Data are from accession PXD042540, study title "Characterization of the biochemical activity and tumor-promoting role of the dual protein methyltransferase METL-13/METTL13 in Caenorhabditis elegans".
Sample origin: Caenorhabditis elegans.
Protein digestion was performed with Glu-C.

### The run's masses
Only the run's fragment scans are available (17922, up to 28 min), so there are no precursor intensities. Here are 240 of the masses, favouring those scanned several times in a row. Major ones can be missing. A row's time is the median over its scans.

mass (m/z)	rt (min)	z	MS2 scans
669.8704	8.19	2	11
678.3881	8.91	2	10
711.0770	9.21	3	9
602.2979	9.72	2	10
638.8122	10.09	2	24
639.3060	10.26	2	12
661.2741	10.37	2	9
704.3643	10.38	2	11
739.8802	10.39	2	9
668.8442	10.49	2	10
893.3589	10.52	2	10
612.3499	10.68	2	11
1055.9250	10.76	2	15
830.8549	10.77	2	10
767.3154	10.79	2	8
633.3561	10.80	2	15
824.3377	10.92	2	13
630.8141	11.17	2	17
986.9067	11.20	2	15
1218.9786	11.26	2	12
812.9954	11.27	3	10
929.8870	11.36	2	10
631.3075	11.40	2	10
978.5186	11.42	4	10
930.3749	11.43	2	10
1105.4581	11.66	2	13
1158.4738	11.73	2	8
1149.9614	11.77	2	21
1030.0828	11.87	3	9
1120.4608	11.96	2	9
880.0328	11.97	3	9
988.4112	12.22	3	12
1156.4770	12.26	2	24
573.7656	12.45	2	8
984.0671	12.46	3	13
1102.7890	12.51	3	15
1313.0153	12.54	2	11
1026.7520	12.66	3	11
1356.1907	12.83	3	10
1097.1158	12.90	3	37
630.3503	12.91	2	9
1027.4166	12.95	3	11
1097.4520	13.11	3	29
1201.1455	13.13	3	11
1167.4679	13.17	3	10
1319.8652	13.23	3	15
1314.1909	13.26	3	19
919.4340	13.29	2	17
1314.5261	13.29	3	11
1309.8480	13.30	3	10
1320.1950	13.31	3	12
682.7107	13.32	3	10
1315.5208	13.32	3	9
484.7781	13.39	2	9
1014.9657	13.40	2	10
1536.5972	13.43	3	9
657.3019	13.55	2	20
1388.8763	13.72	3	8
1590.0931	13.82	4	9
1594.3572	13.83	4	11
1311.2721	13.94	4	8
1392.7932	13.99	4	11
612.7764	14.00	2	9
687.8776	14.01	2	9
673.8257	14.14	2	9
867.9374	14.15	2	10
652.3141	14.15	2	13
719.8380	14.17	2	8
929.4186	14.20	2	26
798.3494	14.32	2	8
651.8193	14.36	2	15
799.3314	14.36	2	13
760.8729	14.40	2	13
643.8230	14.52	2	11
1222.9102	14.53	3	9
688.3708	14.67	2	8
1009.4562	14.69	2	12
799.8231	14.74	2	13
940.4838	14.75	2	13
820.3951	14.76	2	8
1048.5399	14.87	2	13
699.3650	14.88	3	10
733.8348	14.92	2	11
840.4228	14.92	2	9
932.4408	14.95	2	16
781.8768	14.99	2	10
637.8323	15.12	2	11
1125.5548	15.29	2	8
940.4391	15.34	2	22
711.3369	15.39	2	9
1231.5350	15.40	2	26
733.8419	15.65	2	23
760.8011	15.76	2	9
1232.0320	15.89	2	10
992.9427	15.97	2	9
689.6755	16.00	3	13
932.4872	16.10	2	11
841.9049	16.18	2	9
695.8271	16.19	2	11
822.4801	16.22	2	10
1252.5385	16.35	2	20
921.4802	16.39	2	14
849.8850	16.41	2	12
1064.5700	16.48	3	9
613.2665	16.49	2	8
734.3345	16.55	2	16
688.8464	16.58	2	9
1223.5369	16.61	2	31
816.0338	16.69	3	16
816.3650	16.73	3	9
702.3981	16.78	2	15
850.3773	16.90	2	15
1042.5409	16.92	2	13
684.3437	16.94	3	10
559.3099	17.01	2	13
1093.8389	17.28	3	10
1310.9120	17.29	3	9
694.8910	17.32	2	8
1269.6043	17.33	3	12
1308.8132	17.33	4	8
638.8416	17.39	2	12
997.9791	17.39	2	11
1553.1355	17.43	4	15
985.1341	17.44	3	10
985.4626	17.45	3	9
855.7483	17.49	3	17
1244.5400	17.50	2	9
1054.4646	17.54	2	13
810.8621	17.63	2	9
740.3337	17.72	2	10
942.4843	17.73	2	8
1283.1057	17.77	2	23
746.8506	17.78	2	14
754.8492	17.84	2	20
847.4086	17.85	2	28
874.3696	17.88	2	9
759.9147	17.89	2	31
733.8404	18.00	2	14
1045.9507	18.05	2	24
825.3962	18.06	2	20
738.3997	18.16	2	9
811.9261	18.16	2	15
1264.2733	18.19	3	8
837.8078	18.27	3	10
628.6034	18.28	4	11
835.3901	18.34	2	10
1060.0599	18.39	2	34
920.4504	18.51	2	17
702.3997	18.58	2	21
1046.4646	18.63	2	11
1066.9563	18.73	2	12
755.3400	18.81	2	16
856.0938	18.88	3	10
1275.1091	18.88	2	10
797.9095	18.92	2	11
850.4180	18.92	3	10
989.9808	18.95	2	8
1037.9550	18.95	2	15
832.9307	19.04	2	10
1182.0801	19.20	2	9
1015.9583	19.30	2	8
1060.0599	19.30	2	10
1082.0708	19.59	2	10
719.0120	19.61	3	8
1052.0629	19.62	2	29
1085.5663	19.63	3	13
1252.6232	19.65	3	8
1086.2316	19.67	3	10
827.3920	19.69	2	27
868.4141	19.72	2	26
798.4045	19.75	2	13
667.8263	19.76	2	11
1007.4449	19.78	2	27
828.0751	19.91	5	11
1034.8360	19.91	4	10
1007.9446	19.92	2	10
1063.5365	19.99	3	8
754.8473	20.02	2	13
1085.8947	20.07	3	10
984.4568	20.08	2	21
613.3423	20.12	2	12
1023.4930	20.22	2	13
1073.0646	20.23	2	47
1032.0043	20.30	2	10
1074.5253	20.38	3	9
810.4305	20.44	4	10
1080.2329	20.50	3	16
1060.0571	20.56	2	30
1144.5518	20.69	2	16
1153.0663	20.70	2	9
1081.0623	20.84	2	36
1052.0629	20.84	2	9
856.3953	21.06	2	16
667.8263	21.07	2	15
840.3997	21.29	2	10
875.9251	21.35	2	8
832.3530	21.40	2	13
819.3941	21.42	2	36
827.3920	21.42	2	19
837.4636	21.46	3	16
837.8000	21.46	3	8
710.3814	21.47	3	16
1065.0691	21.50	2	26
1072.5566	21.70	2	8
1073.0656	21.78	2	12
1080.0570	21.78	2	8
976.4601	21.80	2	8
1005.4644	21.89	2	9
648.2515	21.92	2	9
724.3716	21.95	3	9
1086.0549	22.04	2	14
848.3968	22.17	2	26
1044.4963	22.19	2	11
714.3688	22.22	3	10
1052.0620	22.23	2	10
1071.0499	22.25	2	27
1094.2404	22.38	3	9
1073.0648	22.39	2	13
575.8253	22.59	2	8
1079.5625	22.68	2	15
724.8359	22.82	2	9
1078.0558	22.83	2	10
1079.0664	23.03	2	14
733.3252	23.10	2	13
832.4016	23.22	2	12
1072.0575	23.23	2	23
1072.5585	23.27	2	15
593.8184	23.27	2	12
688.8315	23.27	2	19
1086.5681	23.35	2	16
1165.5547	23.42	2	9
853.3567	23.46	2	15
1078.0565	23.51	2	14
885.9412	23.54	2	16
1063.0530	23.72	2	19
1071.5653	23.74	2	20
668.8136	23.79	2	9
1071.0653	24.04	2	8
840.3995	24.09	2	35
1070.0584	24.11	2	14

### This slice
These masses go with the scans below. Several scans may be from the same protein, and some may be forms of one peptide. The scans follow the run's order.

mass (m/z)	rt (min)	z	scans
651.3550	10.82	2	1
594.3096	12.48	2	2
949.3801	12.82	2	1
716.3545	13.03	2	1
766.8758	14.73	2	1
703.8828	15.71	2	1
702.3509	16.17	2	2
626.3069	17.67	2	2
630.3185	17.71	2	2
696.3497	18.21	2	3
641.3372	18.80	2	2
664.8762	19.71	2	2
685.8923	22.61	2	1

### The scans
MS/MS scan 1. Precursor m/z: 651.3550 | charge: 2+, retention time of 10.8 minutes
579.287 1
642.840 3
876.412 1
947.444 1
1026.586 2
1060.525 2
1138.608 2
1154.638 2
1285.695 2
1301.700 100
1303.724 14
Assigned peaks:
y8 876.412
y9 947.444
y10 1060.525
b10 1026.586
b11 1154.638
prec-NH3^2 642.840
prec 1301.700
Peptide candidates:
1) KIIADSNGKVQE [good]
From: NADPH:adrenodoxin oxidoreductase, mitochondrial (CELE_Y62E10A.6, Q9U1X0)

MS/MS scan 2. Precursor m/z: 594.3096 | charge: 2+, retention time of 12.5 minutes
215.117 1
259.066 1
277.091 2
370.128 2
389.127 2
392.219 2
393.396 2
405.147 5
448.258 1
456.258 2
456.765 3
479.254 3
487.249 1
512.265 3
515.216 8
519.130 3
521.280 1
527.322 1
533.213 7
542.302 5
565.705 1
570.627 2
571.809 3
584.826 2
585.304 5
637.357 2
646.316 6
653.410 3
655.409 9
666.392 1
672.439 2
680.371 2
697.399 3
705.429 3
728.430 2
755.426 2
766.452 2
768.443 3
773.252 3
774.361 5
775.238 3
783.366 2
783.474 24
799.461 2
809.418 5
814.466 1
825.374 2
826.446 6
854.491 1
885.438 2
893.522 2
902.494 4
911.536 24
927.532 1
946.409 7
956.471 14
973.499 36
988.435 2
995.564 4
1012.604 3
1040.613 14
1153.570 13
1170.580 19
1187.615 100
Assigned peaks:
y4 533.213
y5 646.316
y6 774.361
y8 973.499
y8^2 487.249
b6 655.409
b7 783.474
b8 911.536
y4-H2O 515.216
y7-NH3 885.438
y8-NH3 956.471
b7-NH3 766.452
b8-H2O 893.522
prec-H2O^2 585.304
Peptide candidates:
1) TLAKQLQQEE [firm]
From: Protein lilliputian (spat-2, A0A1I6CM95)

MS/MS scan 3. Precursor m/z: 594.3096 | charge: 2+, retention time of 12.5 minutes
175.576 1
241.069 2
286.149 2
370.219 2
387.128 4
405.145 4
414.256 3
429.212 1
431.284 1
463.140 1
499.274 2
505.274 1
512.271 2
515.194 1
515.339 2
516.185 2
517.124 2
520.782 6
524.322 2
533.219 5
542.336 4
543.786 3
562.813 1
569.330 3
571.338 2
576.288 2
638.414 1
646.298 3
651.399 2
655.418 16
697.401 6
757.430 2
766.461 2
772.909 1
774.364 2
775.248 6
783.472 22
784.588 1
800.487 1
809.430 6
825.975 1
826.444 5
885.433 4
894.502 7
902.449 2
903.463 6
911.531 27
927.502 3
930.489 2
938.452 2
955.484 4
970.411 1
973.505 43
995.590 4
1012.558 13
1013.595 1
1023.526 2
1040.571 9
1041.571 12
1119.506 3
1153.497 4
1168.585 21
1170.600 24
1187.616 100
The same precursor as scan 2 and at about the same time. The peaks in common include scan 2's b6, b7, b8, y4, y6 and y8.
Assigned peaks:
y4 533.219
y5 646.298
y6 774.364
y7 902.449
y8 973.505
y9^2 543.786
b5 542.336
b6 655.418
b7 783.472
b8 911.531
b9 1040.571
b9^2 520.782
y4-NH3 516.185
y7-NH3 885.433
y8-H2O 955.484
b5-H2O 524.322
b7-NH3 766.461
b8-NH3 894.502
b9-NH3^2 512.271
Peptide candidates:
1) TLAKQLQQEE [firm]
From: Protein lilliputian (spat-2, A0A1I6CM95)

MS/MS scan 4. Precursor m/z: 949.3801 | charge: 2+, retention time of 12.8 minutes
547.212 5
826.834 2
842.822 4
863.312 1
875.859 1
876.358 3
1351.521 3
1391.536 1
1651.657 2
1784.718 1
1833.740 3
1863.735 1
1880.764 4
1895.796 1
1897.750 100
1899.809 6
Assigned peaks:
y11 1351.521
y14^2 842.822
b5 547.212
b14 1651.657
b15^2 875.859
prec 1897.750
Peptide candidates:
1) NVM[+15.9949]ADPNNYRDDDDVE [good]
From: Protein lilliputian (spat-2, A0A1I6CM95)

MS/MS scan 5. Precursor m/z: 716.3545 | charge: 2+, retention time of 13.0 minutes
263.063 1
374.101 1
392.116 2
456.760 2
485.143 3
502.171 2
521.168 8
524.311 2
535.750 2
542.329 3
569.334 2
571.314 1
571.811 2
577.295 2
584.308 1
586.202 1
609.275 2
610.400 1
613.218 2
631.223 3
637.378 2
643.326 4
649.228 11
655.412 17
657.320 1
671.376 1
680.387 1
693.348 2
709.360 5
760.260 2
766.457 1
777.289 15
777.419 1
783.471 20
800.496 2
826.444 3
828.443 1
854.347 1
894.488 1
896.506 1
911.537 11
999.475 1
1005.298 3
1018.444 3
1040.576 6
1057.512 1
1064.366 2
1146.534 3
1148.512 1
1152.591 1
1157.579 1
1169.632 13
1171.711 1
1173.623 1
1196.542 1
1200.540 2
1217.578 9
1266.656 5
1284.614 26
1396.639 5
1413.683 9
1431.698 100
Against scan 2, the neutral mass is about 244.09 Da heavier. Recurring here: that scan's b6, b7 and b8. Shifted by that mass: scan 2's y4 to 777.289 (y6 here), y6 to 1018.444 (y8 here), y8 to 1217.578 (y10 here).
Assigned peaks:
y4 521.168
y5 649.228
y6 777.289
y8 1018.444
y9 1146.534
y10 1217.578
y10^2 609.275
b5 542.329
b6 655.412
b7 783.471
b8 911.537
b9 1040.576
b10 1169.632
y5-H2O 631.223
y6-NH3 760.260
y10-NH3 1200.540
y11-NH3^2 657.320
b5-H2O 524.311
b7-NH3 766.457
b8-NH3 894.488
b10-NH3 1152.591
b11-H2O 1266.656
prec 1431.698
Peptide candidates:
1) TLAKQLQQEEDE [firm]
From: Protein lilliputian (spat-2, A0A1I6CM95)

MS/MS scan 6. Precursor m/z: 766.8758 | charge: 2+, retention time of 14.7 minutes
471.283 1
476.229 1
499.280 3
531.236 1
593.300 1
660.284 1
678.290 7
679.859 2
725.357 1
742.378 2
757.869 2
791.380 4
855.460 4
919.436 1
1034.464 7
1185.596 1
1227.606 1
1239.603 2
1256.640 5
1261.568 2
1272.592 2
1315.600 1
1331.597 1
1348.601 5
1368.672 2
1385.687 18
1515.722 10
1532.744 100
Assigned peaks:
y4 476.229
y6 678.290
y7 791.380
y8 919.436
y9 1034.464
y11 1261.568
y12 1348.601
b5 499.280
b7 742.378
b8 855.460
b11 1185.596
b11^2 593.300
b12 1256.640
b13 1385.687
y6-H2O 660.284
y12-NH3 1331.597
b7-NH3 725.357
b12-NH3 1239.603
b13-NH3 1368.672
prec-H2O^2 757.869
prec 1532.744
Peptide candidates:
1) ALSNIDQISDKAEE [firm]
From: DRBM domain-containing protein (rde-4, G5EBF5)

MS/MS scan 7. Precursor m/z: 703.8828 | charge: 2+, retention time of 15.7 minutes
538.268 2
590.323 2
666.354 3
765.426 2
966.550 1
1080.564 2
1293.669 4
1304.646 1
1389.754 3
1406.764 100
Assigned peaks:
y4 538.268
y5 666.354
y6 765.426
y9 1080.564
y10^2 590.323
y11 1293.669
prec 1406.764
Peptide candidates:
1) INVDSLVKYRAE [good]
From: Lipoamide acyltransferase component of branched-chain alpha-keto acid dehydrogenase complex, mitochondrial (dbt-1, Q23571)

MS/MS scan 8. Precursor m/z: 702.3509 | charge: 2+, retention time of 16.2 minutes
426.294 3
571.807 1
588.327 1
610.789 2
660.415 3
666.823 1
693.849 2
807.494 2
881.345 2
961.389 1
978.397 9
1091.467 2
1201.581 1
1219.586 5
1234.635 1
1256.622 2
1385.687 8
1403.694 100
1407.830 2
Assigned peaks:
y7 881.345
y8 978.397
y9 1091.467
y10 1219.586
y11^2 666.823
b6 660.415
b7 807.494
b11 1256.622
y10-H2O 1201.581
prec-NH3^2 693.849
prec 1403.694
Peptide candidates:
1) ALKIPHFGYNDE [firm]
From: Lipoamide acyltransferase component of branched-chain alpha-keto acid dehydrogenase complex, mitochondrial (dbt-1, Q23571)

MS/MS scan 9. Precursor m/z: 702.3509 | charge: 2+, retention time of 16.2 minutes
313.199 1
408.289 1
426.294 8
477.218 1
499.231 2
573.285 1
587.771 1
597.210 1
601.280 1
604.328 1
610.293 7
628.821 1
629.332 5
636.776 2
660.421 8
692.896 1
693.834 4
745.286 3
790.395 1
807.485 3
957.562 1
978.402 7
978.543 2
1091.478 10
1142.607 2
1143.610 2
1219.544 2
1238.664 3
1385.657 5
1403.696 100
The same precursor as scan 8 and at about the same time. Recurring here: that scan's b6, b7, y8 and y9.
Assigned peaks:
y5 597.210
y8 978.402
y9 1091.478
y10^2 610.293
b6 660.421
b7 807.485
b11^2 628.821
y10-H2O^2 601.280
b4-H2O 408.289
prec-NH3^2 693.834
prec 1403.696
Peptide candidates:
1) ALKIPHFGYNDE [firm]
From: Lipoamide acyltransferase component of branched-chain alpha-keto acid dehydrogenase complex, mitochondrial (dbt-1, Q23571)

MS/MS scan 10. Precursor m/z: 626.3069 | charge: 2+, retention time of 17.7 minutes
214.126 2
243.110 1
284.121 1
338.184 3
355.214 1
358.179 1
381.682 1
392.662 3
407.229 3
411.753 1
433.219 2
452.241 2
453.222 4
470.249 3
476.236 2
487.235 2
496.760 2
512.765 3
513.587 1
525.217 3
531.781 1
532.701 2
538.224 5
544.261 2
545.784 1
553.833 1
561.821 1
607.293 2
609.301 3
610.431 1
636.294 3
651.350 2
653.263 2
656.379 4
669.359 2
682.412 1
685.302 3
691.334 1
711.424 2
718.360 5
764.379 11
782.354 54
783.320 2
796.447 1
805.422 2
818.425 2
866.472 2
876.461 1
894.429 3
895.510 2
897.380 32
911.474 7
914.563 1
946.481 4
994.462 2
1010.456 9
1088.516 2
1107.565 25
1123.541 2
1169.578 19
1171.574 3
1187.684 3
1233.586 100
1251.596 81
Assigned peaks:
y4 538.224
y5 685.302
y6 782.354
y7 897.380
y8 1010.456
y9 1123.541
b8-H2O^2 470.249
b9-NH3^2 544.261
prec 1251.596
Peptide candidates:
1) QLLDPFSRM[+15.9949]E [firm]
From: Protein lilliputian (spat-2, A0A1I6CM95)

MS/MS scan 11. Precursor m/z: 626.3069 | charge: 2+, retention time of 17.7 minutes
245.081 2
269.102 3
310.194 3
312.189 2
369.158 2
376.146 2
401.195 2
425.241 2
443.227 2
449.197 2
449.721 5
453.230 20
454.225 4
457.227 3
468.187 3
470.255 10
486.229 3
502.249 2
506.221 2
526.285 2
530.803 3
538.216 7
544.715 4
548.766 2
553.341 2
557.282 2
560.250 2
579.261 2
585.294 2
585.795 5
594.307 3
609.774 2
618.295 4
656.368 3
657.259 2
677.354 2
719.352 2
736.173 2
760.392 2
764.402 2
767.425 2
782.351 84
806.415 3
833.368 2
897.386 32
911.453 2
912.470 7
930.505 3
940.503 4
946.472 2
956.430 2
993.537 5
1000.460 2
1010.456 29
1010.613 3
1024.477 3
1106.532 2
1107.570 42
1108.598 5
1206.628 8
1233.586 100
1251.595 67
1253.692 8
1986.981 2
Same precursor as scan 10 and at about the same time. Recurring here: that scan's y6, y7 and y8.
Assigned peaks:
y6 782.351
y7 897.386
y7^2 449.197
y8 1010.456
b4 470.255
y9-NH3 1106.532
b4-NH3 453.230
b8-NH3 940.503
prec-CH4SO^2 594.307
Peptide candidates:
1) QLLDPFSRM[+15.9949]E [good]
From: Protein lilliputian (spat-2, A0A1I6CM95)

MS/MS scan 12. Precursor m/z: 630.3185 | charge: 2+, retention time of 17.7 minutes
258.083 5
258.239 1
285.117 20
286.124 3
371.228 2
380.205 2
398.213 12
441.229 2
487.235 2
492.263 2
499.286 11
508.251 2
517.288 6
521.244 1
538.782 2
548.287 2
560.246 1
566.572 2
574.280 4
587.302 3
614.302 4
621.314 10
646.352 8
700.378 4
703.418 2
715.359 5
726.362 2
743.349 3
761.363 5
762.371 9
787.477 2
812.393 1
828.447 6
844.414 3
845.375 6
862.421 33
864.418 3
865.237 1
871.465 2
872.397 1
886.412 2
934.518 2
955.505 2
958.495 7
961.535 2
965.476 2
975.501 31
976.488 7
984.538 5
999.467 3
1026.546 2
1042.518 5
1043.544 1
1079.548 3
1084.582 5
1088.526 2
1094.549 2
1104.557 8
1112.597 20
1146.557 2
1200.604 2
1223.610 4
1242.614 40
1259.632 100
Assigned peaks:
y4 517.288
y5 646.352
y6 761.363
y7 862.421
y8 975.501
y9 1104.557
b4 499.286
b5 614.302
b6 743.349
b8 984.538
b9 1112.597
y7-H2O 844.414
y7-NH3 845.375
y8-NH3 958.495
b9-NH3^2 548.287
a6 715.359
prec-H2O^2 621.314
Peptide candidates:
1) [+42.0106]-LELTDEKLQE [good]
From: Brix domain-containing protein F44G4.1 (F44G4.1, P54073)

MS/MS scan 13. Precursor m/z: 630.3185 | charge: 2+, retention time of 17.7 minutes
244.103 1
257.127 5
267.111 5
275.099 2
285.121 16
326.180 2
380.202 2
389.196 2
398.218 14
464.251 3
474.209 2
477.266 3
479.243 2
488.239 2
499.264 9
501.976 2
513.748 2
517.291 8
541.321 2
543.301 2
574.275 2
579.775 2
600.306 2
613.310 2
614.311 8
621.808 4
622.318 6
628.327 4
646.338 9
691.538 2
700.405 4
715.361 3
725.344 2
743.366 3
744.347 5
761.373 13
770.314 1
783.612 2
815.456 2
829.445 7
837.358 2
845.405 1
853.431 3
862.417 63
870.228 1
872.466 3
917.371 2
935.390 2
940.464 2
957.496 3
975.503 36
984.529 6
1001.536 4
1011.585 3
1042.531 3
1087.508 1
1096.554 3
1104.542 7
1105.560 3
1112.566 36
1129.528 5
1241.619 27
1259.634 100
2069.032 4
The same precursor as scan 12 and at about the same time. The peaks in common include scan 12's b5, b8, y4, y5, y6, y7, y8 and y9.
Assigned peaks:
y3 389.196
y4 517.291
y5 646.338
y6 761.373
y7 862.417
y8 975.503
y9 1104.542
b5 614.311
b8 984.529
b9 1112.566
y5-H2O 628.327
y6-H2O 743.366
y6-NH3 744.347
y7-NH3 845.405
y8-H2O 957.496
y8-H2O^2 479.243
y9-NH3 1087.508
b6-H2O 725.344
b7-H2O 853.431
prec-NH3^2 621.808
prec 1259.634
Peptide candidates:
1) [+42.0106]-LELTDEKLQE [good]
From: Brix domain-containing protein F44G4.1 (F44G4.1, P54073)

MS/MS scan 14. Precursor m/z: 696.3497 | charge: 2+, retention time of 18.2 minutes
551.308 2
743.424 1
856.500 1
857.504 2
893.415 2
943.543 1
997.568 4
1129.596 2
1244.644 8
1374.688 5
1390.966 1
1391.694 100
Assigned peaks:
y7 893.415
b6 743.424
b7 856.500
b8 943.543
b9 1129.596
b10 1244.644
prec 1391.694
Peptide candidates:
1) DRKVPFISWDE [good]
From: NADPH:adrenodoxin oxidoreductase, mitochondrial (CELE_Y62E10A.6, Q9U1X0)

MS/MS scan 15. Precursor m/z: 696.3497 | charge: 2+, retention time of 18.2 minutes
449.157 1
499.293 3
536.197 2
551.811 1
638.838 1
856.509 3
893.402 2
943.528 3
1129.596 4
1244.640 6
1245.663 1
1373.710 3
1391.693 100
The same precursor as scan 14 and at about the same time. Shared peaks include scan 14's b7, b8, b9, b10 and y7.
Assigned peaks:
y4 536.197
y7 893.402
y10^2 638.838
b4 499.293
b7 856.509
b8 943.528
b9 1129.596
b10 1244.640
prec 1391.693
Peptide candidates:
1) DRKVPFISWDE [firm]
From: NADPH:adrenodoxin oxidoreductase, mitochondrial (CELE_Y62E10A.6, Q9U1X0)

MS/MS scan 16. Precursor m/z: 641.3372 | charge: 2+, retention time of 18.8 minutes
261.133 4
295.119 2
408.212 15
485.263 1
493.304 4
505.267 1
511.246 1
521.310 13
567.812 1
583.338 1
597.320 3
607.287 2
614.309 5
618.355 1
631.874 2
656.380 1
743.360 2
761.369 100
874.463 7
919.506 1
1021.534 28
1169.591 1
Assigned peaks:
y5 607.287
y7 761.369
y8 874.463
y9 1021.534
b4 521.310
b5 618.355
b10^2 567.812
y7-H2O 743.360
internal PGTTKE 614.309
Peptide candidates:
1) IFFIPGTTKEE [firm]
From: DRBM domain-containing protein (rde-4, G5EBF5)

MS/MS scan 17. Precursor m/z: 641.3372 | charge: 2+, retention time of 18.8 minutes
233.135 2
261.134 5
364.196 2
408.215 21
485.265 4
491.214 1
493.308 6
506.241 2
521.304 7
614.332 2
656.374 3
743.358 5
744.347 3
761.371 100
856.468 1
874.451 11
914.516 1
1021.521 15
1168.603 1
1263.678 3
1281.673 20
The same precursor as scan 16 and at about the same time. The peaks in common include scan 16's b4, y7, y8 and y9.
Assigned peaks:
y4 506.241
y7 761.371
y8 874.451
y9 1021.521
y10 1168.603
b4 521.304
y7-H2O 743.358
y7-NH3 744.347
prec 1281.673
Peptide candidates:
1) IFFIPGTTKEE [firm]
From: DRBM domain-containing protein (rde-4, G5EBF5)

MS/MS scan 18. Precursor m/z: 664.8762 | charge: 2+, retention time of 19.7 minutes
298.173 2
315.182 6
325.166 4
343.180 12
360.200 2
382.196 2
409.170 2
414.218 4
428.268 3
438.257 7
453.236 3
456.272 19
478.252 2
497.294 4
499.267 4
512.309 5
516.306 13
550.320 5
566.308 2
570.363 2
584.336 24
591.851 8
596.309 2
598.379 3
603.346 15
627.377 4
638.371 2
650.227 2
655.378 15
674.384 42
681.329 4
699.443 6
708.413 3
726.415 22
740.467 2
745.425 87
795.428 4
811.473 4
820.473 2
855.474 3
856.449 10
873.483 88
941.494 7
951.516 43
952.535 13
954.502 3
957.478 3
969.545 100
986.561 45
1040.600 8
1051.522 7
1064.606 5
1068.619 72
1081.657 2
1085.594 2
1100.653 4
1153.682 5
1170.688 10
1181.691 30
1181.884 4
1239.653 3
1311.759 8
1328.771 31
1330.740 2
Assigned peaks:
y4 516.306
y5 603.346
y6 674.384
y7 745.425
y8 873.483
y9 986.561
y10^2 550.320
y11 1170.688
b6 584.336
b7 655.378
b8 726.415
b10 969.545
b11 1068.619
b12 1181.691
y8-H2O 855.474
y8-NH3 856.449
y10-H2O 1081.657
b8-H2O 708.413
b9-H2O 795.428
b10-NH3 952.535
Peptide candidates:
1) ASALLQAASRVLE [firm]
From: K Homology domain-containing protein (nova-1, A0A4V0ILI5)

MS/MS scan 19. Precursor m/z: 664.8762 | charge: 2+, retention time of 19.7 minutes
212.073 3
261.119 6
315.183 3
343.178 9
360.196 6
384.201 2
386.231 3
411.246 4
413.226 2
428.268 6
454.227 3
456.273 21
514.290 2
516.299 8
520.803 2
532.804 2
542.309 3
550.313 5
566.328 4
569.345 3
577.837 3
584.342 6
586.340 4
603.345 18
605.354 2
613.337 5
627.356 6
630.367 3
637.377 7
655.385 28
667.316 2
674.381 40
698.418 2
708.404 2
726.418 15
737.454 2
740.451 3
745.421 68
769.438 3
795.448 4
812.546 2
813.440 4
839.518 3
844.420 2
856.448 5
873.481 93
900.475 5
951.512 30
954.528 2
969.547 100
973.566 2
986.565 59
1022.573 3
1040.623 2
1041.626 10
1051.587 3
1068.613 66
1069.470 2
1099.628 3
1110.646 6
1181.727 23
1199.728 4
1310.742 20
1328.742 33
The same precursor as scan 18 and at about the same time. Recurring here: scan 18's b8, b10, b11, y5, y6, y7, y8 and y9.
Assigned peaks:
y5 603.345
y6 674.381
y7 745.421
y8 873.481
y9 986.565
y10 1099.628
b5 456.273
b6 584.342
b7 655.385
b8 726.418
b9 813.440
b10 969.547
b11 1068.613
y8-NH3 856.448
b6-H2O 566.328
b7-H2O 637.377
b8-H2O 708.404
b9-H2O 795.448
b11-NH3 1051.587
a8 698.418
a11 1040.623
Peptide candidates:
1) ASALLQAASRVLE [firm]
From: K Homology domain-containing protein (nova-1, A0A4V0ILI5)

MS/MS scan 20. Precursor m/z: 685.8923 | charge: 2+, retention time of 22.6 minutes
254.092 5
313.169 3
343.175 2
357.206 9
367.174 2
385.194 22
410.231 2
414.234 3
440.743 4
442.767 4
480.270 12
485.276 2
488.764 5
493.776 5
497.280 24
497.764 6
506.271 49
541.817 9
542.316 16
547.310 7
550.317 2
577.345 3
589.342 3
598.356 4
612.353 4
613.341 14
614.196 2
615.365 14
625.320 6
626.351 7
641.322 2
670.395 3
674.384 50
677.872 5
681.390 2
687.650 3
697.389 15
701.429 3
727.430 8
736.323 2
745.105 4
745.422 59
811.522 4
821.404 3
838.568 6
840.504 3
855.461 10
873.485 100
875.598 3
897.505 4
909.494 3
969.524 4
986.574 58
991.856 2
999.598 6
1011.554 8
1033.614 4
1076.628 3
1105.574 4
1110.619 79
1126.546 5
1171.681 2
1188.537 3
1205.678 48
Compared with scan 18, the neutral mass is about 42.03 Da heavier. The peaks in common include that scan's y6, y7, y8, y9 and y10^2. Moved by the same mass: scan 18's b10 to 1011.554.
Assigned peaks:
y6 674.384
y7 745.422
y8 873.485
y9 986.574
y9^2 493.776
y10^2 550.317
b6 626.351
b7 697.389
b9 855.461
b10 1011.554
b11 1110.619
b12^2 612.353
y9-NH3 969.524
y9-NH3^2 485.276
y10-NH3^2 541.817
b10-H2O^2 497.280
b10-NH3^2 497.764
b11-NH3^2 547.310
b12-H2O 1205.678
a6 598.356
Peptide candidates:
1) [+42.0106]-ASALLQAASRVLE [fair]
From: K Homology domain-containing protein (nova-1, A0A4V0ILI5), if the peptide is right

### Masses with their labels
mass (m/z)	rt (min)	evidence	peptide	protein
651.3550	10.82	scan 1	KIIADSNGKVQE	NADPH:adrenodoxin oxidoreductase, mitochondrial (Q9U1X0)
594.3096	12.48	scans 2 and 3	TLAKQLQQEE	spat-2
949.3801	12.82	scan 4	NVM[+15.9949]ADPNNYRDDDDVE	spat-2
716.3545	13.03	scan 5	TLAKQLQQEEDE	spat-2
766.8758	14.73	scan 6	ALSNIDQISDKAEE	rde-4
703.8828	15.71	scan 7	INVDSLVKYRAE	dbt-1
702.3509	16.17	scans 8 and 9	ALKIPHFGYNDE	dbt-1
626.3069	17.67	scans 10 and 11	QLLDPFSRM[+15.9949]E	spat-2
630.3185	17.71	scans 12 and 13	[+42.0106]-LELTDEKLQE	F44G4.1
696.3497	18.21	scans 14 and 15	DRKVPFISWDE	NADPH:adrenodoxin oxidoreductase, mitochondrial (Q9U1X0)
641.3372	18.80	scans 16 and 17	IFFIPGTTKEE	rde-4
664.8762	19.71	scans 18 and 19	ASALLQAASRVLE	nova-1
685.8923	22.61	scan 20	[+42.0106]-ASALLQAASRVLE (uncertain)	nova-1, if the peptide is right

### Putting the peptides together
- Scans 1, 14 and 15: 2 peptides of NADPH:adrenodoxin oxidoreductase, mitochondrial (CELE_Y62E10A.6, Q9U1X0). These scans cover residues 293-304 and 412-422 of its 458 residues.
- Scans 2, 3, 4, 5, 10 and 11: 4 peptides of Protein lilliputian (spat-2, A0A1I6CM95). These scans cover residues 177-186 and 633-660 of its 965 residues.
- Scans 6, 16 and 17: 2 peptides of DRBM domain-containing protein (rde-4, G5EBF5). These scans cover residues 112-136 of its 385 residues.
- Scans 7, 8 and 9: 2 peptides of Lipoamide acyltransferase component of branched-chain alpha-keto acid dehydrogenase complex, mitochondrial (dbt-1, Q23571). These scans cover residues 236-259 of its 448 residues.